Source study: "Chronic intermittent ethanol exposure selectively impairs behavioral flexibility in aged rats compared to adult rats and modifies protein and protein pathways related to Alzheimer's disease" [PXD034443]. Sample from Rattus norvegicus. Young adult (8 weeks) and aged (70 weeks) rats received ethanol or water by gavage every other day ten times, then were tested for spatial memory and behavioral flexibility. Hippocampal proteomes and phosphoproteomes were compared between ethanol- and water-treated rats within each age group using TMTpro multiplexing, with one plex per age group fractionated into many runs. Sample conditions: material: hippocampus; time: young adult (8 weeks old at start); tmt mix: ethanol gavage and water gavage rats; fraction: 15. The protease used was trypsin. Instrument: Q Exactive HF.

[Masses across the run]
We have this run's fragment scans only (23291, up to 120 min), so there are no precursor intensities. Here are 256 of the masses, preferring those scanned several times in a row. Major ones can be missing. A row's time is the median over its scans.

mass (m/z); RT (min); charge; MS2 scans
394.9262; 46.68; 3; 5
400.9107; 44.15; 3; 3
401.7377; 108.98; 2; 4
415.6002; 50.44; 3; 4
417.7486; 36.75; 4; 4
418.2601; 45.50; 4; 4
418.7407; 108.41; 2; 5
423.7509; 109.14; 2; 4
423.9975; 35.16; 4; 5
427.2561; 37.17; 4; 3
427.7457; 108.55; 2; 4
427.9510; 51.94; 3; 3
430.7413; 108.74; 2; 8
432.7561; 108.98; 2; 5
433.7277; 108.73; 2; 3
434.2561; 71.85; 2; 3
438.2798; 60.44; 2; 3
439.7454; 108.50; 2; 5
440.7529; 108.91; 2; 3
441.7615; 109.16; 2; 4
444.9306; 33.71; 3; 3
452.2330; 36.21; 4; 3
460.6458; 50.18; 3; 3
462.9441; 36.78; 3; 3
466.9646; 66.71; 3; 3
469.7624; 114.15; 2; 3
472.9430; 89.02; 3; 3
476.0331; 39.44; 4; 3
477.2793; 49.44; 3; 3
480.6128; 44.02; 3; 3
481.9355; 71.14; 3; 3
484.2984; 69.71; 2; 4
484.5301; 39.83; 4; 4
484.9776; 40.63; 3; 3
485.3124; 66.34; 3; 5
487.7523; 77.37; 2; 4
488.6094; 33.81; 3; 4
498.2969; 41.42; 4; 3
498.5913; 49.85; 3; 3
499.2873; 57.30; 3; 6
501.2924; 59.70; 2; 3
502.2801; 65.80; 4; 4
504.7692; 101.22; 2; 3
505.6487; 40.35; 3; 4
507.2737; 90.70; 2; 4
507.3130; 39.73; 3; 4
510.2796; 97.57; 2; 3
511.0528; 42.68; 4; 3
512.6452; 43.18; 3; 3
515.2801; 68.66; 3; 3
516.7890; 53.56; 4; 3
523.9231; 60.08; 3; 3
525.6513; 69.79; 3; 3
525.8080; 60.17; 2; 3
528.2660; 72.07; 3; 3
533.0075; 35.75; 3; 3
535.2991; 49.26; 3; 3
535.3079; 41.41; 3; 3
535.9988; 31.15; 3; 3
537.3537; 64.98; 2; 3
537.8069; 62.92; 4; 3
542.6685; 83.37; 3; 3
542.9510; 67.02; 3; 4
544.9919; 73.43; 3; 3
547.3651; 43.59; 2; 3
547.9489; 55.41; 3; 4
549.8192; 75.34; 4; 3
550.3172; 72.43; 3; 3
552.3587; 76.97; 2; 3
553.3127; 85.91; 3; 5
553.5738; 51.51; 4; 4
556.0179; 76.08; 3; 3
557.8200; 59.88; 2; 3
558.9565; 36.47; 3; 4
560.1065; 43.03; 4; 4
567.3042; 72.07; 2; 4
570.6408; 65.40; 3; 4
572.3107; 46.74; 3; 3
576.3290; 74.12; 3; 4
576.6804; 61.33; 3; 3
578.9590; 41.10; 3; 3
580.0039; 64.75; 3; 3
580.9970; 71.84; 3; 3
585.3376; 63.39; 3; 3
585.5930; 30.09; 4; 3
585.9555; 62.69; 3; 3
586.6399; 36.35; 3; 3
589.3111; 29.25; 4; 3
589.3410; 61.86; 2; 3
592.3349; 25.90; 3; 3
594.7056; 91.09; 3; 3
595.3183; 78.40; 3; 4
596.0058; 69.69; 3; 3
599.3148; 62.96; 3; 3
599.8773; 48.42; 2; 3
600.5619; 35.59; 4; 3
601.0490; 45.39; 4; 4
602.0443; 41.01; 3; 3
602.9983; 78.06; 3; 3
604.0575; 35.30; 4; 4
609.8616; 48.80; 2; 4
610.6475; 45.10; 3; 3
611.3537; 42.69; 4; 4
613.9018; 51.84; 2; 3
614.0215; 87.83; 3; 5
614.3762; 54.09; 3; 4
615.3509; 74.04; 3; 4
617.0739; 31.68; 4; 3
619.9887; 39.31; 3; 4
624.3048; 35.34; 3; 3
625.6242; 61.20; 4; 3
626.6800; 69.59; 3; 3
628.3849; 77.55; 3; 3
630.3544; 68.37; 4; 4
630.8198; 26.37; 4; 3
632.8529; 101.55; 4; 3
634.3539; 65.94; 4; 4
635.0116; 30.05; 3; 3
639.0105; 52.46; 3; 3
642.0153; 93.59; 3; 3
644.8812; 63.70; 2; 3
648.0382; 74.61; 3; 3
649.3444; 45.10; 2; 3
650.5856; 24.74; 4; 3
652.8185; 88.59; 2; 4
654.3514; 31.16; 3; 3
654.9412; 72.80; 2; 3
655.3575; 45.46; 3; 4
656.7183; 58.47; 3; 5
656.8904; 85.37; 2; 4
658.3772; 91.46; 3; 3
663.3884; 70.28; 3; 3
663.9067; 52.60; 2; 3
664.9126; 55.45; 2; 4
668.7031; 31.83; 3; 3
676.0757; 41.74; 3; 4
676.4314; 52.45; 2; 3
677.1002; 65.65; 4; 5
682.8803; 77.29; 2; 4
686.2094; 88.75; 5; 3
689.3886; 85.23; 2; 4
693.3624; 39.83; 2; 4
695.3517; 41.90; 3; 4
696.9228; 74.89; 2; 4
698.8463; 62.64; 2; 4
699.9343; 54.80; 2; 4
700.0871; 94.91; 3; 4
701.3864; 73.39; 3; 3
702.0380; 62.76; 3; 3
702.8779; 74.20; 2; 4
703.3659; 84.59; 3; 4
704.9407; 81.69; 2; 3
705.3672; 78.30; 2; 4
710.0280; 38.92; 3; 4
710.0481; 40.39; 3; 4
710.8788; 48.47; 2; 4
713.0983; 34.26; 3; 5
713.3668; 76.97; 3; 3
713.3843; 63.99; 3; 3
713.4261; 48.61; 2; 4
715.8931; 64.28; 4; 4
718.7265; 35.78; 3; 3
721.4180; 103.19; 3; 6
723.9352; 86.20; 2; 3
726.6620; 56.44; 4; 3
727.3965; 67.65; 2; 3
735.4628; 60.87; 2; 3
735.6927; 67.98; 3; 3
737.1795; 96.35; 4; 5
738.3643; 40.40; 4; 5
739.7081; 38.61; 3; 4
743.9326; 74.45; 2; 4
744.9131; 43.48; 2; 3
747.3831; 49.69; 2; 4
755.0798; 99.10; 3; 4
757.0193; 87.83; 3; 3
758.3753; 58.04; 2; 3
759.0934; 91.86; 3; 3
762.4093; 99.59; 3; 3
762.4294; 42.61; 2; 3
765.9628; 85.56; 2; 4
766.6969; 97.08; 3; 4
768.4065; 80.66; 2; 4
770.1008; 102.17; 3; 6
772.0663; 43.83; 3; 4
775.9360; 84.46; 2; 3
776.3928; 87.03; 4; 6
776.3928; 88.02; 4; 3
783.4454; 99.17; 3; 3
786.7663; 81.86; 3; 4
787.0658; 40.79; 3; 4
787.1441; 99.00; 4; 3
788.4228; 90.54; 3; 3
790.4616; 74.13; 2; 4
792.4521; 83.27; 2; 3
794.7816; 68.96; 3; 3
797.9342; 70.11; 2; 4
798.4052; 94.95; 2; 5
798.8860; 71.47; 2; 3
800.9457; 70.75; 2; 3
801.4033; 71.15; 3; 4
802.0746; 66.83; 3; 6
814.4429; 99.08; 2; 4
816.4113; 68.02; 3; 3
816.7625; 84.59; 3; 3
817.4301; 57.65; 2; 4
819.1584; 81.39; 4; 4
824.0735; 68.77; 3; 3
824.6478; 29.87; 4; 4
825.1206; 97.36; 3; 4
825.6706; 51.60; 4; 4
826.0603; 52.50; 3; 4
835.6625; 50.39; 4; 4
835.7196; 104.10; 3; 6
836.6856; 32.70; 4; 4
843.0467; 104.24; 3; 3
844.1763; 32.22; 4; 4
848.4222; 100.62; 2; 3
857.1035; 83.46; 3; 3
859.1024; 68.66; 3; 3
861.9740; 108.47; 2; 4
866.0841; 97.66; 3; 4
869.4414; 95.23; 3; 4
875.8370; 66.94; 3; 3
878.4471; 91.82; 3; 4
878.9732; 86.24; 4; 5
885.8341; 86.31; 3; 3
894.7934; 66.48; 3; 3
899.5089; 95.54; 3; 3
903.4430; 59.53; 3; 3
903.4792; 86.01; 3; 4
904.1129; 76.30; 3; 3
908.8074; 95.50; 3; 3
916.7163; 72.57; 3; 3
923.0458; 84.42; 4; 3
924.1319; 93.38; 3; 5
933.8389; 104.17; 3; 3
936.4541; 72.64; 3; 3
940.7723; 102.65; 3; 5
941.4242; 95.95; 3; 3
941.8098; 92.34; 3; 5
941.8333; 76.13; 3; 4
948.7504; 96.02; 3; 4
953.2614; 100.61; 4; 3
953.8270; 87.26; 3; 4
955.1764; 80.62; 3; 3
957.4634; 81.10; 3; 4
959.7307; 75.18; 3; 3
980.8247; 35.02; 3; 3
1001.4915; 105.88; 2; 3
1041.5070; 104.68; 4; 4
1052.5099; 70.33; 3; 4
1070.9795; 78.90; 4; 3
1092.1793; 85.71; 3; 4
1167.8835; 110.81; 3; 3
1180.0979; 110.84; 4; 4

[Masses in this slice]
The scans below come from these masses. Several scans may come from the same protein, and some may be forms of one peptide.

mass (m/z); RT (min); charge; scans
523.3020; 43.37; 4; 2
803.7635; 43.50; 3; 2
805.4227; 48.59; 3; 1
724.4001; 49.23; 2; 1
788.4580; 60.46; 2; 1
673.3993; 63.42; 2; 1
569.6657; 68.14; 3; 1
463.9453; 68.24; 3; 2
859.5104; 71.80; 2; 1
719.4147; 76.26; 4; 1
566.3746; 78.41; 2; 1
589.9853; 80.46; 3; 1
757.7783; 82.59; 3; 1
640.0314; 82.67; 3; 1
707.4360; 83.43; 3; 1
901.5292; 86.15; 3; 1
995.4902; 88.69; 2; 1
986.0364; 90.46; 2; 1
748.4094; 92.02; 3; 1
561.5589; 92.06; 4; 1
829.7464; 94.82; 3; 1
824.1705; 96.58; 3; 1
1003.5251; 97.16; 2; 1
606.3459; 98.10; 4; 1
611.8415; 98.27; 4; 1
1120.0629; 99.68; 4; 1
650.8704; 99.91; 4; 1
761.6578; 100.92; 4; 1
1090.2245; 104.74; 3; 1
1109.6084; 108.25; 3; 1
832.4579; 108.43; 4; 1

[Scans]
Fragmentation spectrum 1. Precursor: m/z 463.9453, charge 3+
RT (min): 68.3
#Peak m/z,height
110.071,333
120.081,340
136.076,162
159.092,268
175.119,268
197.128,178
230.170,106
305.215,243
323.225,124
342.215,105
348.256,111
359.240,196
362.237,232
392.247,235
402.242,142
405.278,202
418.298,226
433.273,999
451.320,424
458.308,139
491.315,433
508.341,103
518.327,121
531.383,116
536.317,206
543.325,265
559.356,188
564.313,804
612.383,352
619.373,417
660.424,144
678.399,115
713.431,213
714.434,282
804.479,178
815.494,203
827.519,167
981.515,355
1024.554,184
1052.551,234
Possible identities:
1. (+304.21)-GAMLTAT(-18.01)VLAR - 0.30
2. (+304.21)-GAMLT(-18.01)ATVLAR - 0.30
The doubt is over which residue is modified.
Source protein: Intercellular adhesion molecule 5 (Icam5, D4A435), if the peptide is right
Ion assignments, taking the likeliest candidate: {"175.119": "y1+", "305.215": "cleaved tag", "342.215": "y3-NH3+", "359.240": "y3+", "362.237": "b1+", "405.278": "a2+", "433.273": "b2+", "458.308": "y4+", "536.317": "a3+", "564.313": "b3+", "612.383": "y6+", "713.431": "y7+"}

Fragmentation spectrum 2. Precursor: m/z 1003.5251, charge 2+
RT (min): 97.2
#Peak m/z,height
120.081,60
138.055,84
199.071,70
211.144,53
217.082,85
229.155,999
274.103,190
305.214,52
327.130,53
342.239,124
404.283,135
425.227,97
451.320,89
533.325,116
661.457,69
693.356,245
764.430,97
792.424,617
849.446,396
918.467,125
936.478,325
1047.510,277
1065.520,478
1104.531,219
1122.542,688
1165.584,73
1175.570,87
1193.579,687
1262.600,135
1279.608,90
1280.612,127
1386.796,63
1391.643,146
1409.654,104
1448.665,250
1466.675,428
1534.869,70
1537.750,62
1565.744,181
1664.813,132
Possible identities:
1. (+304.21)-VEC(+57.02)VGSEGASEGVVLPL - 0.99
Source protein: Intercellular adhesion molecule 5 (Icam5, D4A435)
Ion assignments: {"199.071": "internal SE-H2O", "211.144": "y2-H2O+", "217.082": "internal SE", "229.155": "y2+", "274.103": "internal GSE", "305.214": "cleaved tag", "342.239": "y3+", "404.283": "b1+", "533.325": "b2+", "693.356": "b3+", "764.430": "a4+", "792.424": "b4+", "849.446": "b5+", "918.467": "b6-H2O+", "936.478": "b6+", "1047.510": "b7-H2O+", "1065.520": "b7+", "1104.531": "b8-H2O+", "1122.542": "b8+", "1165.584": "a9+", "1175.570": "b9-H2O+", "1193.579": "b9+", "1262.600": "b10-H2O+", "1280.612": "b10+", "1391.643": "b11-H2O+", "1409.654": "b11+", "1448.665": "b12-H2O+", "1466.675": "b12+", "1537.750": "a13+", "1565.744": "b13+", "1664.813": "b14+"}

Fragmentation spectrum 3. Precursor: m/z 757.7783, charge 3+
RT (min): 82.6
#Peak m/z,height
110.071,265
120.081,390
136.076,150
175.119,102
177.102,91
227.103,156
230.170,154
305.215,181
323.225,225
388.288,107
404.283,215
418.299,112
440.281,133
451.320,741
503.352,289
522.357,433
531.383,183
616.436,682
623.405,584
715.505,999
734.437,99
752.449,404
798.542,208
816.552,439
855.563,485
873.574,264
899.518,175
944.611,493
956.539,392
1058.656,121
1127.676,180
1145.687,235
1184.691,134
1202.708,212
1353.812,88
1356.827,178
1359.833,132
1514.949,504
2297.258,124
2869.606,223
Possible identities:
1. (+304.21)-VVLVTGANSGIGFETAK(+304.21) - 0.99
Source protein: WW domain-containing oxidoreductase (AABR07043897.1, A0ABK0L3D1)
Ion assignments: {"120.081": "F immonium", "305.215": "cleaved tag", "404.283": "b1+", "451.320": "y1+", "503.352": "b2+", "522.357": "y2+", "616.436": "b3+", "623.405": "y3+", "715.505": "b4+", "734.437": "y4-H2O+", "752.449": "y4+", "798.542": "b5-H2O+", "816.552": "b5+", "855.563": "b6-H2O+", "873.574": "b6+", "899.518": "y5+", "944.611": "b7+", "956.539": "y6+", "1058.656": "b8+", "1127.676": "b9-H2O+", "1145.687": "b9+", "1184.691": "b10-H2O+", "1202.708": "b10+"}

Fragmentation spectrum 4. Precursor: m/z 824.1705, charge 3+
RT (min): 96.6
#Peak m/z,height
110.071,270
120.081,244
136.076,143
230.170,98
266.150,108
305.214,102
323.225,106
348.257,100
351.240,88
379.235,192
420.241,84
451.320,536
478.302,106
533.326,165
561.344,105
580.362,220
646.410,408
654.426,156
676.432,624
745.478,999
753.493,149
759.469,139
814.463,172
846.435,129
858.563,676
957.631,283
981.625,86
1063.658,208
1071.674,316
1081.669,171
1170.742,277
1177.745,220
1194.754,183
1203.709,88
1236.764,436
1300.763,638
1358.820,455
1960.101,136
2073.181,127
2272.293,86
Possible identities:
1. (+304.21)-DIIVIVNVPPAIVM(+15.99)PQK(+304.21) - 0.99
Source protein: Neural cell adhesion molecule 2 (Ncam2, Q6RKB3)
Ion assignments: {"266.150": "internal PPA", "305.214": "cleaved tag", "379.235": "internal PPAI", "420.241": "b1+", "451.320": "y1+", "478.302": "internal PPAIV", "533.326": "b2+", "646.410": "b3+", "676.432": "y3+", "745.478": "b4+", "759.469": "y4-CH4SO+", "858.563": "b5+", "957.631": "b6+", "1071.674": "b7+", "1170.742": "b8+", "1203.709": "y8+", "1236.764": "y9-CH4SO+", "1300.763": "y9+"}
Another precursor seems to contribute: (+304.21)-VLHVVQTLYPFSSVTEEELSFEK(+304.21), charge 4, m/z 823.20; its peaks: y2+ 580.362, b3+ 654.426, b4+ 753.493, y4+ 814.463, b7+ 1081.669, b8+ 1194.754

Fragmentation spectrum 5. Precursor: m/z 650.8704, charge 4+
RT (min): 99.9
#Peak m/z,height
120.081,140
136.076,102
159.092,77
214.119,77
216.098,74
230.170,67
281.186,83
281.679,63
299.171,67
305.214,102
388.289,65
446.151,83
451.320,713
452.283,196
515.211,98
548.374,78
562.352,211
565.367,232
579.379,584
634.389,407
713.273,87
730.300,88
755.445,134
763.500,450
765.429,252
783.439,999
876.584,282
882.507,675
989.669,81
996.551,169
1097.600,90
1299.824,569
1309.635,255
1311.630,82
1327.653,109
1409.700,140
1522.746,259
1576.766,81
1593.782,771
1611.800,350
Possible identities:
1. (+304.21)-FLSMVNTDDVNAIILAQK(+304.21) - 0.99
Source protein: KxDL motif-containing protein 1 (Kxd1, Q5M853)
Ion assignments: {"120.081": "F immonium", "214.119": "internal VN", "216.098": "internal NT", "281.679": "y2-NH3++", "299.171": "internal NAI", "305.214": "cleaved tag", "446.151": "internal NTDD", "451.320": "y1+", "452.283": "b1+", "562.352": "y2-NH3+", "565.367": "b2+", "579.379": "y2+", "634.389": "b3-H2O+", "755.445": "a4+", "763.500": "y4+", "765.429": "b4-H2O+", "783.439": "b4+", "876.584": "y5+", "882.507": "b5+", "989.669": "y6+", "996.551": "b6+", "1097.600": "b7+", "1309.635": "b9-H2O+", "1327.653": "b9+", "1409.700": "b10-NH3+", "1522.746": "b11-H2O+", "1593.782": "b12-H2O+", "1611.800": "b12+"}

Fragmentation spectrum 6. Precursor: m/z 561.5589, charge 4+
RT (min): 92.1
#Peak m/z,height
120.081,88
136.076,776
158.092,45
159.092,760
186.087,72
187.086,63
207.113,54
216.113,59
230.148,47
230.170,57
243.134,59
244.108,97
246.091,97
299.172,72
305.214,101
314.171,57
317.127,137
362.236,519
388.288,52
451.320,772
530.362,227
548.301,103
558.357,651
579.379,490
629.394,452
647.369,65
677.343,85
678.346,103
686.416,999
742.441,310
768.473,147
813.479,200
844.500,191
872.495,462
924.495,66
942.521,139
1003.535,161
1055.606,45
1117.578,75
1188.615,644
Possible identities:
1. (+304.21)-GPVAGWMNALEAYQK(+304.21) - 0.99
Source protein: Cytosolic non-specific dipeptidase (Cndp2, Q6Q0N1)
Ion assignments: {"136.076": "Y immonium", "158.092": "internal NA-CO", "159.092": "W immonium", "186.087": "internal NA", "216.113": "internal GW-CO", "243.134": "internal LE", "244.108": "internal GW", "246.091": "internal MN", "299.172": "internal NAL", "305.214": "cleaved tag", "314.171": "internal ALE", "317.127": "internal MNA", "362.236": "b1+", "451.320": "y1+", "530.362": "a3+", "558.357": "b3+", "579.379": "y2+", "629.394": "b4+", "686.416": "b5+", "742.441": "y3+", "813.479": "y4+", "844.500": "a6+", "872.495": "b6+", "942.521": "y5+", "1003.535": "b7+", "1055.606": "y6+", "1117.578": "b8+", "1188.615": "b9+"}

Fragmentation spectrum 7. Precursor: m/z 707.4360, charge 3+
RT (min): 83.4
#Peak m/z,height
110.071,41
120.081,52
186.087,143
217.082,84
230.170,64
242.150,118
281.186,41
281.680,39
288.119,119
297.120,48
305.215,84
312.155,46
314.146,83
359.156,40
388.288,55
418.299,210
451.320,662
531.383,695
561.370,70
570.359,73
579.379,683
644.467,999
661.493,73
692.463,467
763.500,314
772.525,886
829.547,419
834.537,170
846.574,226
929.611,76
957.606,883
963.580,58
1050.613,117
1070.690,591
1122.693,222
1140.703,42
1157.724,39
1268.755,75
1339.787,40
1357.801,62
Possible identities:
1. (+304.21)-LILQGQLSEAALQK(+304.21) - 0.99
Source protein: Ganglioside-induced differentiation-associated-protein 2 (Gdap2, Q66H63)
Ion assignments: {"186.087": "internal QG", "217.082": "internal SE", "242.150": "internal LQ", "281.680": "y2-NH3++", "288.119": "internal SEA", "305.215": "cleaved tag", "314.146": "internal QGQ", "359.156": "internal SEAA", "418.299": "b1+", "451.320": "y1+", "531.383": "b2+", "561.370": "y2-H2O+", "579.379": "y2+", "644.467": "b3+", "692.463": "y3+", "763.500": "y4+", "772.525": "b4+", "829.547": "b5+", "834.537": "y5+", "929.611": "a6+", "957.606": "b6+", "963.580": "y6+", "1050.613": "y7+", "1070.690": "b7+", "1140.703": "b8-NH3+", "1157.724": "b8+", "1268.755": "b9-H2O+", "1339.787": "b10-H2O+", "1357.801": "b10+"}

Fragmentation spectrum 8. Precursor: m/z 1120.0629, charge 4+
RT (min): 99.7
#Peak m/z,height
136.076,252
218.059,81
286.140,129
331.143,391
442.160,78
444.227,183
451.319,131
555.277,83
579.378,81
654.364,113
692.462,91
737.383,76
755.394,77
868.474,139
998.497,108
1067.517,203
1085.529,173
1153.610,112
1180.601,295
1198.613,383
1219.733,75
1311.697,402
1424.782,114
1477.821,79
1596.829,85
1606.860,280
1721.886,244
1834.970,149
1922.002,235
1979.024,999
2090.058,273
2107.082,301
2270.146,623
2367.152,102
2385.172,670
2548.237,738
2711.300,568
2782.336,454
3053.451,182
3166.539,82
Possible identities:
1. C(+57.02)GILPISQESLILGDVAYYDYQGSLDEEEERIELQK(+304.21) - 0.99
Source protein: Gamma-adducin (Add3, Q62847)
Ion assignments: {"136.076": "Y immonium", "218.059": "b2+", "286.140": "internal LGD", "331.143": "b3+", "442.160": "internal YYD", "444.227": "b4+", "451.319": "y1+", "555.277": "internal PISQE", "579.378": "y2+", "654.364": "b6+", "692.462": "y3+", "998.497": "b9+", "1067.517": "b10-H2O+", "1085.529": "b10+", "1180.601": "b11-H2O+", "1198.613": "b11+", "1219.733": "y7+", "1311.697": "b12+", "1424.782": "b13+", "1477.821": "y9+", "1596.829": "b15+", "1606.860": "y10+", "1721.886": "y11+", "1834.970": "y12+", "1922.002": "y13+", "1979.024": "y14+", "2090.058": "y15-NH3+", "2107.082": "y15+", "2270.146": "y16+", "2367.152": "y17-H2O+", "2385.172": "y17+", "2548.237": "y18+", "2711.300": "y19+", "2782.336": "y20+", "3053.451": "y23+", "3166.539": "y24+"}

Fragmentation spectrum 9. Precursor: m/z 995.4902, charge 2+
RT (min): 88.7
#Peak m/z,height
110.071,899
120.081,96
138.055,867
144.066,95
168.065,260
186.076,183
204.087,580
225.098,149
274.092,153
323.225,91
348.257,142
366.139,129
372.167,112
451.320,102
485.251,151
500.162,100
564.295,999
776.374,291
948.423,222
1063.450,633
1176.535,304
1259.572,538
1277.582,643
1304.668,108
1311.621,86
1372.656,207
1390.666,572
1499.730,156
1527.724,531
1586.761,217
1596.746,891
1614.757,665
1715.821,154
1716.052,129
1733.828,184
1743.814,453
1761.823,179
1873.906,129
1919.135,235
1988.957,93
Possible identities:
1. (+304.21)-SGDPDGDDLTLHSFLP - 0.99
Source protein: Selectin P ligand (Selplg, A0A8I6A4X3)
Ion assignments: {"110.071": "H immonium", "120.081": "F immonium", "225.098": "internal HS", "372.167": "internal HSF", "485.251": "internal LHSF", "500.162": "internal PDGDD", "564.295": "b3+", "776.374": "b5+", "948.423": "b7+", "1063.450": "b8+", "1176.535": "b9+", "1259.572": "b10-H2O+", "1277.582": "b10+", "1311.621": "y12-H2O+", "1372.656": "b11-H2O+", "1390.666": "b11+", "1499.730": "a12+", "1527.724": "b12+", "1586.761": "a13+", "1596.746": "b13-H2O+", "1614.757": "b13+", "1733.828": "a14+", "1743.814": "b14-H2O+", "1761.823": "b14+"}

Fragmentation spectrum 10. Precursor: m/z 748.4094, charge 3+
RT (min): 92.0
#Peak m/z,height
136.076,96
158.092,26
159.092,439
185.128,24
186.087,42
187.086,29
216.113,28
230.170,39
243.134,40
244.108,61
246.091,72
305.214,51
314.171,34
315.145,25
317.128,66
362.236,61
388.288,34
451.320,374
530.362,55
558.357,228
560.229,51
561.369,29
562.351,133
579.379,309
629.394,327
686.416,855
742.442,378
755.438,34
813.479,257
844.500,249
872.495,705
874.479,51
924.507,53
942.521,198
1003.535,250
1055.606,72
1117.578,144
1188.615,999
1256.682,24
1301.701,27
The same neutral mass as scan 6, at another charge and at about the same time. Recurring here: that scan's b8+, b9+, y1+, y2+, y3+, y4+, y5+ and y6+.
Possible identities:
1. (+304.21)-GPVAGWMNALEAYQK(+304.21) - 0.99
Source protein: Cytosolic non-specific dipeptidase (Cndp2, Q6Q0N1)
Ion assignments: {"136.076": "Y immonium", "158.092": "internal NA-CO", "159.092": "W immonium", "185.128": "internal AL", "186.087": "internal NA", "216.113": "internal GW-CO", "243.134": "internal LE", "244.108": "internal GW", "246.091": "internal MN", "305.214": "cleaved tag", "314.171": "internal ALE", "315.145": "internal AGW", "317.128": "internal MNA", "362.236": "b1+", "451.320": "y1+", "530.362": "a3+", "558.357": "b3+", "561.369": "y2-H2O+", "562.351": "y2-NH3+", "579.379": "y2+", "629.394": "b4+", "686.416": "b5+", "742.442": "y3+", "813.479": "y4+", "844.500": "a6+", "872.495": "b6+", "924.507": "y5-H2O+", "942.521": "y5+", "1003.535": "b7+", "1055.606": "y6+", "1117.578": "b8+", "1188.615": "b9+", "1301.701": "b10+"}

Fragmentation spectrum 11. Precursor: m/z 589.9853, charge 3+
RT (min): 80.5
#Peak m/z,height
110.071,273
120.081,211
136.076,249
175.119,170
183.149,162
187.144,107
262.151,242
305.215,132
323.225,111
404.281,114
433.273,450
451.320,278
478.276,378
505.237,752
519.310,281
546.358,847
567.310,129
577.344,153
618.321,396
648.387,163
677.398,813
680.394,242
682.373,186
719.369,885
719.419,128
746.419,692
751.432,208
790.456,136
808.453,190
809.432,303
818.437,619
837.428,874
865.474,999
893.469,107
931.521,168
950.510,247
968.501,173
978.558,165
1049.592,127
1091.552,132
Possible identities:
1. (+304.21)-QLMC(+57.02)IVTLGGESR - 0.99
Source protein: Intercellular adhesion molecule 5 (Icam5, D4A435)
Ion assignments: {"175.119": "y1+", "262.151": "y2+", "305.215": "cleaved tag", "433.273": "b1+", "505.237": "y5+", "546.358": "b2+", "618.321": "y6+", "677.398": "b3+", "719.369": "y7+", "809.432": "a4+", "818.437": "y8+", "837.428": "b4+", "931.521": "y9+", "950.510": "b5+", "1091.552": "y10+"}

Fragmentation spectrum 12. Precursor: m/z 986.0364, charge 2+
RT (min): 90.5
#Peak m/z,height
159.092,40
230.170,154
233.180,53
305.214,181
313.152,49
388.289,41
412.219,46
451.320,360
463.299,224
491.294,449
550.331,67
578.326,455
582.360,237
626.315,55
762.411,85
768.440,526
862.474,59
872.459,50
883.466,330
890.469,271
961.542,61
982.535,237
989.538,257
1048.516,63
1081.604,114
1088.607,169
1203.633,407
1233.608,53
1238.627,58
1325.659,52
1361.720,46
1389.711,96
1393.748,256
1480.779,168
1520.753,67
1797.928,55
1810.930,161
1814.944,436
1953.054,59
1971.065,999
Possible identities:
1. (+304.21)-WSPSQVVDWMK(+304.21) - 0.99
Source protein: Connector enhancer of kinase suppressor of ras 2 (Cnksr2, Q9Z1T4)
Ion assignments: {"159.092": "W immonium", "305.214": "cleaved tag", "313.152": "internal PSQ", "412.219": "internal PSQV", "451.320": "y1+", "463.299": "a1+", "491.294": "b1+", "550.331": "a2+", "578.326": "b2+", "582.360": "y2+", "626.315": "internal PSQVVD", "762.411": "b4+", "768.440": "y3+", "862.474": "a5+", "872.459": "b5-H2O+", "883.466": "y4+", "890.469": "b5+", "961.542": "a6+", "982.535": "y5+", "989.538": "b6+", "1081.604": "y6+", "1088.607": "b7+", "1203.633": "b8+", "1361.720": "a9+", "1389.711": "b9+", "1393.748": "y9+", "1480.779": "y10+", "1520.753": "b10+", "1971.065": "prec+"}

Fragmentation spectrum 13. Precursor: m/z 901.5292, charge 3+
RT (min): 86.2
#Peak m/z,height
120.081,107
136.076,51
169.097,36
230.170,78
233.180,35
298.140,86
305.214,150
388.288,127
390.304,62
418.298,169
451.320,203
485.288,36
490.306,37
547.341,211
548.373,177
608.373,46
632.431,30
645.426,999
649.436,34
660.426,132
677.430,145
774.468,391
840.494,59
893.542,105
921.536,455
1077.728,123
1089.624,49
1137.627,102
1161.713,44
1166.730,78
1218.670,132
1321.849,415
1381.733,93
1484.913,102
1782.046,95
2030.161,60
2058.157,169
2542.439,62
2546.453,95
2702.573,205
Possible identities:
1. (+304.21)-IEINFPAEYPFK(+304.21)PPK(+304.21) - 0.99
Source protein: Ubiquitin-conjugating enzyme E2L 3 (Ube2l3, A0ABK0LLL1)
Ion assignments: {"120.081": "F immonium", "136.076": "Y immonium", "169.097": "internal PA", "298.140": "internal PAE", "305.214": "cleaved tag", "390.304": "a1+", "418.298": "b1+", "451.320": "y1+", "547.341": "b2+", "548.373": "y2+", "632.431": "a3+", "645.426": "y3+", "660.426": "b3+", "677.430": "internal PFK(+304.21)", "774.468": "b4+", "840.494": "internal YPFK(+304.21)", "893.542": "a5+", "921.536": "b5+", "1077.728": "y4+", "1089.624": "b7+", "1218.670": "b8+", "1321.849": "y6+", "1381.733": "b9+", "1484.913": "y7+", "1782.046": "y10+", "2030.161": "a12+", "2058.157": "b12+", "2702.573": "prec+"}

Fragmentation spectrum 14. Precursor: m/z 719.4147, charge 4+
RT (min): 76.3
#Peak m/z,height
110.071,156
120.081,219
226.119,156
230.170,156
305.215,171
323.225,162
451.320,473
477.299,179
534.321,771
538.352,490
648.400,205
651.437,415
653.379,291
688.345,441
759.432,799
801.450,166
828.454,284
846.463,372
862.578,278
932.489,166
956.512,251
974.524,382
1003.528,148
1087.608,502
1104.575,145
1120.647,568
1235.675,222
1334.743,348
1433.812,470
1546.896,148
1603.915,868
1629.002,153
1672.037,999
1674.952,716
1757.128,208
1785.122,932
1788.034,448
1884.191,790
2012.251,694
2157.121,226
Possible identities:
1. (+304.21)-TAGPQSQLLAGIVVDK(+304.21)PPSTMR - 0.99
Source protein: Gamma-adducin (Add3, Q62847)
Ion assignments: {"226.119": "internal PQ", "305.215": "cleaved tag", "477.299": "b2+", "534.321": "b3+", "688.345": "y6+", "759.432": "b5+", "828.454": "b6-H2O+", "846.463": "b6+", "956.512": "b7-H2O+", "974.524": "b7+", "1087.608": "b8+", "1120.647": "y7+", "1235.675": "y8+", "1334.743": "y9+", "1433.812": "y10+", "1546.896": "y11+", "1603.915": "y12+", "1674.952": "y13+", "1788.034": "y14+"}

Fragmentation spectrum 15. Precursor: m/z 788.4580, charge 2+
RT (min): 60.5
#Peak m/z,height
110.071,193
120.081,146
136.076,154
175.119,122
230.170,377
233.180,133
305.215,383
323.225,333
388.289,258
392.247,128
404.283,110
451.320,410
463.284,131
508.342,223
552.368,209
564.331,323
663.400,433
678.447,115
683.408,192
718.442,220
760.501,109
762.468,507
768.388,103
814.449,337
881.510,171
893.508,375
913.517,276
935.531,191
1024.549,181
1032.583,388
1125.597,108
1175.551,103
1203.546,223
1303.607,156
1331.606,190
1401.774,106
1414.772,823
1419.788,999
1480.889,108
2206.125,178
Possible identities:
1. (+304.21)-SATVVMMTK(+304.21) - 0.99
Source protein: protein-tyrosine-phosphatase (Ptprd, A0A8I6A6R5)
Ion assignments: {"305.215": "cleaved tag", "392.247": "b1+", "451.320": "y1+", "463.284": "b2+", "552.368": "y2+", "564.331": "b3+", "663.400": "b4+", "683.408": "y3+", "762.468": "b5+", "814.449": "y4+", "893.508": "b6+", "913.517": "y5+", "1024.549": "b7+", "1125.597": "b8+"}

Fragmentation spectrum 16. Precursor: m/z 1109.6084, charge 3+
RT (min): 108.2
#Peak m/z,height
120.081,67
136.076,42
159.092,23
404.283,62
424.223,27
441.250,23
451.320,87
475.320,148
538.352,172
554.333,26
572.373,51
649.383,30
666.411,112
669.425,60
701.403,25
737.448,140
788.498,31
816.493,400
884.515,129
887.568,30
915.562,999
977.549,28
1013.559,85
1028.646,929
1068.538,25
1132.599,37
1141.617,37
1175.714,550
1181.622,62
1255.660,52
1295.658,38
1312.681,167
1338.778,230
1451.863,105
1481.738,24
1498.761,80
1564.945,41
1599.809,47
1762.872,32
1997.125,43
Possible identities:
1. (+304.21)-VAPPFVLFYLIYTWGNQEFAQSK(+304.21) - 0.99
Source protein: Cytochrome b-c1 complex subunit 8 (Uqcrq, Q7TQ16)
Ion assignments: {"120.081": "F immonium", "136.076": "Y immonium", "159.092": "W immonium", "404.283": "b1+", "424.223": "internal LFY", "441.250": "internal PPFV", "451.320": "y1+", "475.320": "b2+", "538.352": "y2+", "554.333": "internal PPFVL", "572.373": "b3+", "649.383": "y3-NH3+", "666.411": "y3+", "669.425": "b4+", "701.403": "internal PPFVLF", "737.448": "y4+", "788.498": "a5+", "816.493": "b5+", "884.515": "y5+", "887.568": "a6+", "915.562": "b6+", "1013.559": "y6+", "1028.646": "b7+", "1141.617": "y7+", "1175.714": "b8+", "1255.660": "y8+", "1295.658": "y9-NH3+", "1312.681": "y9+", "1338.778": "b9+", "1451.863": "b10+", "1481.738": "y10-NH3+", "1498.761": "y10+", "1564.945": "b11+", "1599.809": "y11+", "1762.872": "y12+", "1997.125": "b14-H2O+"}

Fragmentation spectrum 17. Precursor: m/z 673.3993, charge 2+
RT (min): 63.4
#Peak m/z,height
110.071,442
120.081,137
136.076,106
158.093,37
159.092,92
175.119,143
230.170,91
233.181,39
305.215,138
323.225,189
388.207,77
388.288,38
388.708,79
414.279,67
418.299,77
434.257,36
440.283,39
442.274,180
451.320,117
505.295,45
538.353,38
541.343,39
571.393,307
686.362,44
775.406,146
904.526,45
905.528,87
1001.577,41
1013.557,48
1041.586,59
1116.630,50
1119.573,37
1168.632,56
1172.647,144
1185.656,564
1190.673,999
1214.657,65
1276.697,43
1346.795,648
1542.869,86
Possible identities:
1. (+304.21)-HFADIILGR - 0.99
Source protein: ADP-ribosyl cyclase/cyclic ADP-ribose hydrolase 1 (Cd38, Q64244)
Ion assignments: {"110.071": "H immonium", "120.081": "F immonium", "158.093": "y1-NH3+", "175.119": "y1+", "305.215": "cleaved tag", "388.207": "b4++", "414.279": "a1+", "442.274": "b1+", "571.393": "y5+", "775.406": "b4+", "904.526": "y8+", "1001.577": "b6+"}

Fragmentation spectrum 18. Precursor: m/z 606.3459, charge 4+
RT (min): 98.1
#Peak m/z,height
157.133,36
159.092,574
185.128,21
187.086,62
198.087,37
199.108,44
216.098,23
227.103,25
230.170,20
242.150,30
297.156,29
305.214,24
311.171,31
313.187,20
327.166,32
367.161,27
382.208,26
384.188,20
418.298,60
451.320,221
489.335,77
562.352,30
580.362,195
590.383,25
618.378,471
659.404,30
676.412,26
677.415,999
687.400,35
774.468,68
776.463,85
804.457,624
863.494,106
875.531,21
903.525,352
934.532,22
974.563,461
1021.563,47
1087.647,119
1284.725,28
Possible identities:
1. (+304.21)-LAEWVAIQSVSAWPEK(+304.21) - 0.99
Source protein: Cytosolic non-specific dipeptidase (Cndp2, Q6Q0N1)
Ion assignments: {"157.133": "internal AI-CO", "159.092": "W immonium", "185.128": "internal AI", "198.087": "internal QS-H2O", "199.108": "internal PE-CO", "216.098": "internal QS", "227.103": "internal PE", "242.150": "internal IQ", "305.214": "cleaved tag", "313.187": "internal AIQ", "418.298": "b1+", "451.320": "y1+", "489.335": "b2+", "562.352": "y2-H2O+", "580.362": "y2+", "590.383": "a3+", "618.378": "b3+", "659.404": "y3-H2O+", "677.415": "y3+", "776.463": "a4+", "804.457": "b4+", "863.494": "y4+", "875.531": "a5+", "903.525": "b5+", "934.532": "y5+", "974.563": "b6+", "1021.563": "y6+", "1087.647": "b7+", "1284.725": "b9-H2O+"}

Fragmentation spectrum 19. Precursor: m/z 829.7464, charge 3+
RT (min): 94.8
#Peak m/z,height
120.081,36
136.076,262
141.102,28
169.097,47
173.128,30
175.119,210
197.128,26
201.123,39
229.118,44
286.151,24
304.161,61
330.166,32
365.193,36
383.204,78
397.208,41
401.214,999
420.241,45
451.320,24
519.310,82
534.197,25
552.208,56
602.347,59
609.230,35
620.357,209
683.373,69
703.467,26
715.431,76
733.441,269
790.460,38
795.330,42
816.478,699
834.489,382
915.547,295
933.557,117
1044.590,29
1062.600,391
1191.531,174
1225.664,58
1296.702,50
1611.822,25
Possible identities:
1. (+304.21)-DVTLTVEYAPALDSVGC(+47.98)PER - 0.90
Source protein: Intercellular adhesion molecule 5 (Icam5, D4A435)
Ion assignments: {"136.076": "Y immonium", "141.102": "internal AP-CO", "169.097": "internal AP", "173.128": "internal VT-CO", "175.119": "y1+", "201.123": "internal VT", "229.118": "internal VE", "286.151": "y2-H2O+", "304.161": "y2+", "330.166": "internal TVE", "383.204": "y3-H2O+", "397.208": "internal PALD", "401.214": "y3+", "420.241": "b1+", "519.310": "b2+", "534.197": "y4-H2O+", "552.208": "y4+", "602.347": "b3-H2O+", "609.230": "y5+", "620.357": "b3+", "715.431": "b4-H2O+", "733.441": "b4+", "795.330": "y7+", "816.478": "b5-H2O+", "834.489": "b5+", "915.547": "b6-H2O+", "933.557": "b6+", "1044.590": "b7-H2O+", "1062.600": "b7+", "1191.531": "y11+", "1225.664": "b8+", "1296.702": "b9+"}

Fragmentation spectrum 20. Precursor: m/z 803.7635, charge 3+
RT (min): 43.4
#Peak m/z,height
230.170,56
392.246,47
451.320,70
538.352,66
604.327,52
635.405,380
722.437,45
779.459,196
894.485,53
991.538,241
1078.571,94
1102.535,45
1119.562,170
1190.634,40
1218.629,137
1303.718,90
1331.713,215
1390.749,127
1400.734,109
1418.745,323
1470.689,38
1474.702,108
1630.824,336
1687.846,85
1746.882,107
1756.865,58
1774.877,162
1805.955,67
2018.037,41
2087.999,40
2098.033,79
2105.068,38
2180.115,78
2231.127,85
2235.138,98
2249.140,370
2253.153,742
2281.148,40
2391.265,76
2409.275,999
Possible identities:
1. (+304.21)-SPDRTEEVLSPDGSPSK(+304.21) - 0.99
Source protein: Gamma-adducin (Add3, Q62847)
Ion assignments: {"392.246": "b1+", "451.320": "y1+", "538.352": "y2+", "604.327": "b3+", "635.405": "y3+", "722.437": "y4+", "779.459": "y5+", "894.485": "y6+", "991.538": "y7+", "1078.571": "y8+", "1102.535": "b7-NH3+", "1119.562": "b7+", "1190.634": "a8+", "1218.629": "b8+", "1303.718": "a9+", "1331.713": "b9+", "1390.749": "a10+", "1400.734": "b10-H2O+", "1418.745": "b10+", "1630.824": "b12+", "1687.846": "b13+", "1746.882": "a14+", "1756.865": "b14-H2O+", "1774.877": "b14+", "1805.955": "y14+", "2018.037": "y16+", "2409.275": "prec+"}

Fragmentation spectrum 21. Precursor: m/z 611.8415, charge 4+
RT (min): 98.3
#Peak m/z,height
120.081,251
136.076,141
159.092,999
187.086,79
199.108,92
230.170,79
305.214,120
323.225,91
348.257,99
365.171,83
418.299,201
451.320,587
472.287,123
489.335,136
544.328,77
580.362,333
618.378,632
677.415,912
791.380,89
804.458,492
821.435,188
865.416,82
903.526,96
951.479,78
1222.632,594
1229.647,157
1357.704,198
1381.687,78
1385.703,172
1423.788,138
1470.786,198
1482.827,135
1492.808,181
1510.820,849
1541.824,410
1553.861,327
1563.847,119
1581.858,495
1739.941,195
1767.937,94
Possible identities: not identified

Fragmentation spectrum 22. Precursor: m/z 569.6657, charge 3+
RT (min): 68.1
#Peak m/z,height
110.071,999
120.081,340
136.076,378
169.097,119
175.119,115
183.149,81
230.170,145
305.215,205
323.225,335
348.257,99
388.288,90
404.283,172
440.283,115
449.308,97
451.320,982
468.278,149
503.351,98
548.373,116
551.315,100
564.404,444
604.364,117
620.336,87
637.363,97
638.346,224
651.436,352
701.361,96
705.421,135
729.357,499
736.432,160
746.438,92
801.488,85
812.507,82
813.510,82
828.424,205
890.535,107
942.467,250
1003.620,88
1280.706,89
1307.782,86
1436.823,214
Possible identities:
1. (+304.21)-YTC(+57.02)VNLSIK(+304.21) at M+1 - 0.99
Source protein: Gasdermin domain containing 1 (Predicted), isoform CRA_a (Gsdmd, A6HS22)
Ion assignments: {"136.076": "Y immonium", "305.215": "cleaved tag", "440.283": "a1+", "451.320": "y1+", "468.278": "b1+", "551.315": "b2-H2O+", "564.404": "y2+", "651.436": "y3+", "701.361": "a3+", "729.357": "b3+", "828.424": "b4+", "942.467": "b5+"}

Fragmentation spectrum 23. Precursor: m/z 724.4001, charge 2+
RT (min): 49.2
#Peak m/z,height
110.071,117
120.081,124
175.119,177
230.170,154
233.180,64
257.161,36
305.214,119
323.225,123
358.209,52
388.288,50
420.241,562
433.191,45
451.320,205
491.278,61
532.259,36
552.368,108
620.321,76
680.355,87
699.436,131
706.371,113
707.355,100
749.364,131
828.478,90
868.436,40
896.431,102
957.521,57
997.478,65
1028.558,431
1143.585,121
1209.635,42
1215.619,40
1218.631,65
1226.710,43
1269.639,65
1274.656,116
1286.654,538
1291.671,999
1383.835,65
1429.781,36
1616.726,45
Possible identities:
1. (+304.21)-N(+0.98)AEEFTK(+304.21) - 0.99
Source protein: Ubiquitin-conjugating enzyme E2L 3 (Ube2l3, A0ABK0LLL1)
Ion assignments: {"120.081": "F immonium", "305.214": "cleaved tag", "420.241": "b1+", "451.320": "y1+", "491.278": "b2+", "552.368": "y2+", "620.321": "b3+", "699.436": "y3+", "749.364": "b4+", "828.478": "y4+", "868.436": "a5+", "896.431": "b5+", "957.521": "y5+", "997.478": "b6+", "1028.558": "y6+"}

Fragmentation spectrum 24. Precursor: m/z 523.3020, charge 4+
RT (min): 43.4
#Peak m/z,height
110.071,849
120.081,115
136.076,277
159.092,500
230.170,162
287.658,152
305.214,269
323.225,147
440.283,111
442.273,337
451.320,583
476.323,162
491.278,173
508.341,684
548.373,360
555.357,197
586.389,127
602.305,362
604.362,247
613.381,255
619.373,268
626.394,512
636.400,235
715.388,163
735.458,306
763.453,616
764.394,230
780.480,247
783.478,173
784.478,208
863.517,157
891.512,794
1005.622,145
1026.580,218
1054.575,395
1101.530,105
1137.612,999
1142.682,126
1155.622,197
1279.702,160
Possible identities:
1. (+304.21)-HLAHQYTWIQGK(+304.21) - 0.99
Source protein: ADP-ribosyl cyclase/cyclic ADP-ribose hydrolase 1 (Cd38, Q64244)
Ion assignments: {"110.071": "H immonium", "136.076": "Y immonium", "159.092": "W immonium", "305.214": "cleaved tag", "442.273": "b1+", "451.320": "y1+", "508.341": "y2+", "555.357": "b2+", "619.373": "y3-NH3+", "626.394": "b3+", "636.400": "y3+", "735.458": "a4+", "763.453": "b4+", "863.517": "a5+", "891.512": "b5+", "1026.580": "a6+", "1054.575": "b6+", "1137.612": "b7-H2O+", "1155.622": "b7+"}

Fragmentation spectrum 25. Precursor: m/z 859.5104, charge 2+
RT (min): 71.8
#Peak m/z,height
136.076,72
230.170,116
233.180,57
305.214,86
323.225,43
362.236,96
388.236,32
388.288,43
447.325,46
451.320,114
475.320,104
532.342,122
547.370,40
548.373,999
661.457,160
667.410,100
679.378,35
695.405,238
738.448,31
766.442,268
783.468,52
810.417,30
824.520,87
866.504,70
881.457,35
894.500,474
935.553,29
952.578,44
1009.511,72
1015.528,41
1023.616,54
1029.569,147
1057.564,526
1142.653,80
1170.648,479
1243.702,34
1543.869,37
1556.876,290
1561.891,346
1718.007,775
Possible identities:
1. (+304.21)-GLGYAQYLPK(+304.21) - 0.99
Source protein: AFG3 like matrix AAA peptidase subunit 2 (Afg3l2, F1LN92)
Ion assignments: {"136.076": "Y immonium", "305.214": "cleaved tag", "362.236": "b1+", "447.325": "a2+", "451.320": "y1+", "475.320": "b2+", "532.342": "b3+", "548.373": "y2+", "661.457": "y3+", "667.410": "a4+", "695.405": "b4+", "738.448": "a5+", "766.442": "b5+", "824.520": "y4+", "866.504": "a6+", "894.500": "b6+", "935.553": "y5-NH3+", "952.578": "y5+", "1023.616": "y6+", "1029.569": "a7+", "1057.564": "b7+", "1142.653": "a8+", "1170.648": "b8+", "1243.702": "y8+", "1718.007": "prec+"}

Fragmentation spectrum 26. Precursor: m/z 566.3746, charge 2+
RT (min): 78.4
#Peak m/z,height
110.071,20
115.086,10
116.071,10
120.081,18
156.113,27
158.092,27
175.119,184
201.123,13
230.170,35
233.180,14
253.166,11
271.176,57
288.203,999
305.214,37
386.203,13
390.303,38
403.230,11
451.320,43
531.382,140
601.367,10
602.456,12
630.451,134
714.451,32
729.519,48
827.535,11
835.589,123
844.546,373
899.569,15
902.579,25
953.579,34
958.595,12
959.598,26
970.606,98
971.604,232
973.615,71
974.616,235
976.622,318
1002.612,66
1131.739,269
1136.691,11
Possible identities:
1. (+304.21)-LLVVDIR - 0.99
Source protein: TBC1 domain containing kinase (Tbck, A0ABK0M685)
Ion assignments: {"158.092": "y1-NH3+", "175.119": "y1+", "271.176": "y2-NH3+", "288.203": "y2+", "305.214": "cleaved tag", "386.203": "y3-NH3+", "390.303": "a1+", "403.230": "y3+", "531.382": "b2+", "601.367": "y5+", "602.456": "a3+", "630.451": "b3+", "714.451": "y6+", "729.519": "b4+", "844.546": "b5+", "1131.739": "prec+"}

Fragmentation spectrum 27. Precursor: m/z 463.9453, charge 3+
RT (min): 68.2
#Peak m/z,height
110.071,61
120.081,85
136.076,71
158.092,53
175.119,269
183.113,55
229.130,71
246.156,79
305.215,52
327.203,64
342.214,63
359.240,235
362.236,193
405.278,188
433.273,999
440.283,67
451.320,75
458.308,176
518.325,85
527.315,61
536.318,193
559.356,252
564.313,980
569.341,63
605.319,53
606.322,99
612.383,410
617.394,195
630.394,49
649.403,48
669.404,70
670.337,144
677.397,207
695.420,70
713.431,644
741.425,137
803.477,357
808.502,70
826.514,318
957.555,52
Possible identities:
1. (+304.21)-GAMLT(-18.01)ATVLAR - 0.85
Source protein: Intercellular adhesion molecule 5 (Icam5, D4A435)
Ion assignments: {"158.092": "y1-NH3+", "175.119": "y1+", "229.130": "y2-NH3+", "246.156": "y2+", "305.215": "cleaved tag", "342.214": "y3-NH3+", "359.240": "y3+", "362.236": "b1+", "405.278": "a2+", "433.273": "b2+", "458.308": "y4+", "536.318": "a3+", "559.356": "y5+", "564.313": "b3+", "612.383": "y6-H2O+", "630.394": "y6+", "649.403": "a4+", "677.397": "b4+", "695.420": "y7-H2O+", "713.431": "y7+", "808.502": "y8-H2O+", "826.514": "y8+", "957.555": "y9+"}

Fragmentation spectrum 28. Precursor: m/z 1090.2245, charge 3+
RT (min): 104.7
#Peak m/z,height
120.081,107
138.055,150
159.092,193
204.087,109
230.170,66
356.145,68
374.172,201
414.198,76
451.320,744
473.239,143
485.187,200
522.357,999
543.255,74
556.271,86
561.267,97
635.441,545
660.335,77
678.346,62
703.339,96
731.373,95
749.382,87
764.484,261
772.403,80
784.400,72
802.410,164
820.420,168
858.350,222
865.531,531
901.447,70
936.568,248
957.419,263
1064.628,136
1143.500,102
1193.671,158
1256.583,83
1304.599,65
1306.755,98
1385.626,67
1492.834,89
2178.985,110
Possible identities:
1. VFSGSTVAAPEEEPFEVWLEQATEIAK(+304.21) - 0.99
Source protein: PNMA family member 2 (Pnma2, D4A068)
Ion assignments: {"120.081": "F immonium", "159.092": "W immonium", "356.145": "internal PEE", "374.172": "internal EPF", "451.320": "y1+", "473.239": "internal PFEV", "485.187": "internal PEEE", "522.357": "y2+", "561.267": "b6-H2O+", "635.441": "y3+", "660.335": "b7-H2O+", "678.346": "b7+", "731.373": "b8-H2O+", "749.382": "b8+", "764.484": "y4+", "772.403": "internal PFEVWL", "802.410": "b9-H2O+", "820.420": "b9+", "865.531": "y5+", "936.568": "y6+", "1064.628": "y7+", "1193.671": "y8+", "1304.599": "b13+", "1306.755": "y9+", "1492.834": "y10+"}

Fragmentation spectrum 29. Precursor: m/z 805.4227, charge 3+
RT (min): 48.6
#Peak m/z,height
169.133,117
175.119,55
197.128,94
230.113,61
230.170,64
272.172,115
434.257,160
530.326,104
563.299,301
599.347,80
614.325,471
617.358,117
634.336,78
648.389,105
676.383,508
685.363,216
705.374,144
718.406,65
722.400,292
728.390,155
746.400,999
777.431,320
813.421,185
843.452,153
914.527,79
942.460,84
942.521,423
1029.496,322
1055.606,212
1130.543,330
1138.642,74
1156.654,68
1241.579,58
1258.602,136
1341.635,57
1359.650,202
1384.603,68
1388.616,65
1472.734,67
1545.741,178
Possible identities:
1. (+304.21)-GPASEPVLTQTSEQAPSSAPR - 0.99
Source protein: protein-tyrosine-phosphatase (Ptprd, A0A8I6A6R5)
Ion assignments: {"169.133": "internal PV-CO", "175.119": "y1+", "197.128": "internal PV", "230.113": "internal TQ", "272.172": "y2+", "530.326": "b3+", "599.347": "b4-H2O+", "614.325": "y6+", "617.358": "b4+", "685.363": "y7+", "718.406": "a5+", "728.390": "b5-H2O+", "746.400": "b5+", "813.421": "y8+", "843.452": "b6+", "914.527": "a7+", "942.460": "y9+", "942.521": "b7+", "1029.496": "y10+", "1055.606": "b8+", "1130.543": "y11+", "1138.642": "b9-H2O+", "1156.654": "b9+", "1241.579": "y12-NH3+", "1258.602": "y12+", "1341.635": "y13-H2O+", "1359.650": "y13+", "1472.734": "y14+"}

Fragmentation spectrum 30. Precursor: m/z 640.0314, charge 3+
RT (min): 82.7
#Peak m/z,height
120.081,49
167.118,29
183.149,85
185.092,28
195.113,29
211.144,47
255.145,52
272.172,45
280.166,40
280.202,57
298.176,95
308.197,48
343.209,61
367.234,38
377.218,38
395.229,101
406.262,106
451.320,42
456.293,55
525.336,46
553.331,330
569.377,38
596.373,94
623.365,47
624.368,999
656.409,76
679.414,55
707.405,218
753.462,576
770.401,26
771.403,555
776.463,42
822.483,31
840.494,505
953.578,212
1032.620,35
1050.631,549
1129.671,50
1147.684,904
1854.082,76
Possible identities:
1. (+304.21)-TFAM(+15.99)PPLSPSLIAPR - 0.99
Source protein: Intercellular adhesion molecule 5 (Icam5, D4A435)
Ion assignments: {"120.081": "F immonium", "167.118": "internal PP-CO", "183.149": "internal PL-CO", "185.092": "internal SP", "195.113": "internal PP", "211.144": "internal PL", "255.145": "y2-NH3+", "272.172": "y2+", "280.166": "internal PLS-H2O", "298.176": "internal PLS", "308.197": "internal PPL", "343.209": "y3+", "395.229": "internal PPLS", "406.262": "b1+", "456.293": "y4+", "525.336": "a2+", "553.331": "b2+", "569.377": "y5+", "596.373": "a3+", "624.368": "b3+", "656.409": "y6+", "707.405": "b4-CH4SO+", "753.462": "y7+", "771.403": "b4+", "822.483": "y8-H2O+", "840.494": "y8+", "953.578": "y9+", "1032.620": "y10-H2O+", "1050.631": "y10+", "1129.671": "y11-H2O+", "1147.684": "y11+"}

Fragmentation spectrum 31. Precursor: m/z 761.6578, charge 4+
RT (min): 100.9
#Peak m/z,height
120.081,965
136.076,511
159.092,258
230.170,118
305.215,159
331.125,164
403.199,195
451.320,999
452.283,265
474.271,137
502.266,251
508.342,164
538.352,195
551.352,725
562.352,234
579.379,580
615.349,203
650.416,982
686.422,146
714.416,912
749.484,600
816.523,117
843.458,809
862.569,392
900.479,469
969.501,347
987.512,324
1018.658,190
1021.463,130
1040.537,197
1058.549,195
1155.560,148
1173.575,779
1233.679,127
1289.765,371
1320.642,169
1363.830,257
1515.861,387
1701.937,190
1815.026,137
Possible identities:
1. (+304.21)-FVYEGSADFSC(+57.02)LPTFGVIVAQK(+304.21) - 0.99
Source protein: Peroxisomal multifunctional enzyme type 2 (Hsd17b4, P97852)
Ion assignments: {"120.081": "F immonium", "136.076": "Y immonium", "305.215": "cleaved tag", "331.125": "internal GSAD", "403.199": "internal PTFG", "451.320": "y1+", "452.283": "b1+", "502.266": "internal PTFGV", "551.352": "b2+", "562.352": "y2-NH3+", "579.379": "y2+", "615.349": "internal PTFGVI", "650.416": "y3+", "686.422": "a3+", "714.416": "b3+", "749.484": "y4+", "843.458": "b4+", "862.569": "y5+", "900.479": "b5+", "969.501": "b6-H2O+", "987.512": "b6+", "1018.658": "y7+", "1040.537": "b7-H2O+", "1058.549": "b7+", "1155.560": "b8-H2O+", "1173.575": "b8+", "1320.642": "b9+", "1363.830": "y10+"}

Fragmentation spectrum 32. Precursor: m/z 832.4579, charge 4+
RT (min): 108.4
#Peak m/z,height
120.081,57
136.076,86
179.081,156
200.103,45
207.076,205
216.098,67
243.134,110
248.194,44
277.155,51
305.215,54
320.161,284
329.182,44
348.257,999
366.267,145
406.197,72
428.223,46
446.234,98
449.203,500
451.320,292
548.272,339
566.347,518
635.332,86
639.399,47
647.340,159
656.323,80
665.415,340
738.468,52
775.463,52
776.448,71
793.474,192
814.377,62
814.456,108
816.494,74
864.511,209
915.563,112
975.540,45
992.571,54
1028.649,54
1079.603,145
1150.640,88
Same neutral mass as scan 16, in a different charge state and at about the same time. The peaks in common include scan 16's b5+, b6+, b7+ and y1+.
Possible identities:
1. (+304.21)-VAPPFVLFYLIYTWGNQEFAQSK(+304.21) - 0.60
Source protein: Cytochrome b-c1 complex subunit 8 (Uqcrq, Q7TQ16), if the peptide is right
Ion assignments: {"120.081": "F immonium", "136.076": "Y immonium", "305.215": "cleaved tag", "451.320": "y1+", "816.494": "b5+", "915.563": "b6+", "1028.649": "b7+"}

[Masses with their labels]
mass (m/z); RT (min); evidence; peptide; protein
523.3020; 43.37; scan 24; (+304.21)-HLAHQYTWIQGK(+304.21); Cd38
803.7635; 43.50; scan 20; (+304.21)-SPDRTEEVLSPDGSPSK(+304.21); Add3
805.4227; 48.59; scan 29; (+304.21)-GPASEPVLTQTSEQAPSSAPR; Ptprd
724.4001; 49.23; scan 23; (+304.21)-N(+0.98)AEEFTK(+304.21); Ube2l3
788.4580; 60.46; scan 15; (+304.21)-SATVVMMTK(+304.21); Ptprd
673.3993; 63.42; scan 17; (+304.21)-HFADIILGR; Cd38
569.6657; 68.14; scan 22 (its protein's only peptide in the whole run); (+304.21)-YTC(+57.02)VNLSIK(+304.21) at M+1; Gsdmd (rests on one peptide)
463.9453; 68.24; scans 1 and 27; (+304.21)-GAMLT(-18.01)ATVLAR; Icam5
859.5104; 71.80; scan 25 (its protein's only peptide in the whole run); (+304.21)-GLGYAQYLPK(+304.21); Afg3l2 (rests on one peptide)
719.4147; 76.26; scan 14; (+304.21)-TAGPQSQLLAGIVVDK(+304.21)PPSTMR; Add3
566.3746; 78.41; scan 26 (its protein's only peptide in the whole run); (+304.21)-LLVVDIR; Tbck (rests on one peptide)
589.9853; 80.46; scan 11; (+304.21)-QLMC(+57.02)IVTLGGESR; Icam5
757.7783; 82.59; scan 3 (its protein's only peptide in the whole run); (+304.21)-VVLVTGANSGIGFETAK(+304.21); WW domain-containing oxidoreductase (A0ABK0L3D1) (rests on one peptide)
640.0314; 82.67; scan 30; (+304.21)-TFAM(+15.99)PPLSPSLIAPR; Icam5
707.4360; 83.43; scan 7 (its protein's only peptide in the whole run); (+304.21)-LILQGQLSEAALQK(+304.21); Gdap2 (rests on one peptide)
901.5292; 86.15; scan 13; (+304.21)-IEINFPAEYPFK(+304.21)PPK(+304.21); Ube2l3
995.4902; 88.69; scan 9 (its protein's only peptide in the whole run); (+304.21)-SGDPDGDDLTLHSFLP; Selplg (rests on one peptide)
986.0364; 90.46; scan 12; (+304.21)-WSPSQVVDWMK(+304.21); Cnksr2
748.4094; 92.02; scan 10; (+304.21)-GPVAGWMNALEAYQK(+304.21); Cndp2
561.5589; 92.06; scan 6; (+304.21)-GPVAGWMNALEAYQK(+304.21); Cndp2
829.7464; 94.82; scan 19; (+304.21)-DVTLTVEYAPALDSVGC(+47.98)PER; Icam5
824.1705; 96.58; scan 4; (+304.21)-DIIVIVNVPPAIVM(+15.99)PQK(+304.21); Ncam2
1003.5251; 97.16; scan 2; (+304.21)-VEC(+57.02)VGSEGASEGVVLPL; Icam5
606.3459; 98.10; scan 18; (+304.21)-LAEWVAIQSVSAWPEK(+304.21); Cndp2
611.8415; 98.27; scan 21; unassigned; -
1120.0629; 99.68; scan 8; C(+57.02)GILPISQESLILGDVAYYDYQGSLDEEEERIELQK(+304.21); Add3
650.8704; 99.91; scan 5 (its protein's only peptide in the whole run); (+304.21)-FLSMVNTDDVNAIILAQK(+304.21); Kxd1 (rests on one peptide)
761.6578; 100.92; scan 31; (+304.21)-FVYEGSADFSC(+57.02)LPTFGVIVAQK(+304.21); Hsd17b4
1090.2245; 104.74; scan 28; VFSGSTVAAPEEEPFEVWLEQATEIAK(+304.21); Pnma2
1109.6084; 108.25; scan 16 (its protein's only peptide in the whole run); (+304.21)-VAPPFVLFYLIYTWGNQEFAQSK(+304.21); Uqcrq (rests on one peptide)
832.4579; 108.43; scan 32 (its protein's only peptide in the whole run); (+304.21)-VAPPFVLFYLIYTWGNQEFAQSK(+304.21) (uncertain); Uqcrq, if the peptide is right (rests on one peptide)

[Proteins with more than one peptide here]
- Scans 2, 11, 19, 27 and 30: 5 peptides of Intercellular adhesion molecule 5 (Icam5, D4A435). These scans cover residues 178-188, 223-237, 299-311, 482-501 and 605-621 of its 917 residues. Scan 1 may belong here too.
- Scans 6, 10 and 18: 2 peptides of Cytosolic non-specific dipeptidase (Cndp2, Q6Q0N1). These scans cover residues 22-37 and 135-149 of its 475 residues.
- Scans 8, 14 and 20: 3 peptides of Gamma-adducin (Add3, Q62847). These scans cover residues 245-280, 518-539 and 663-679 of its 705 residues.
- Scans 13 and 23: 2 peptides of Ubiquitin-conjugating enzyme E2L 3 (Ube2l3, A0ABK0LLL1). These scans cover residues 65-79 and 151-157 of its 166 residues.
- Scans 15 and 29: 2 peptides of protein-tyrosine-phosphatase (Ptprd, A0A8I6A6R5). These scans cover residues 396-416 and 1442-1450 of its 1906 residues.
- Scans 17 and 24: 2 peptides of ADP-ribosyl cyclase/cyclic ADP-ribose hydrolase 1 (Cd38, Q64244). These scans cover residues 60-68 and 133-144 of its 303 residues.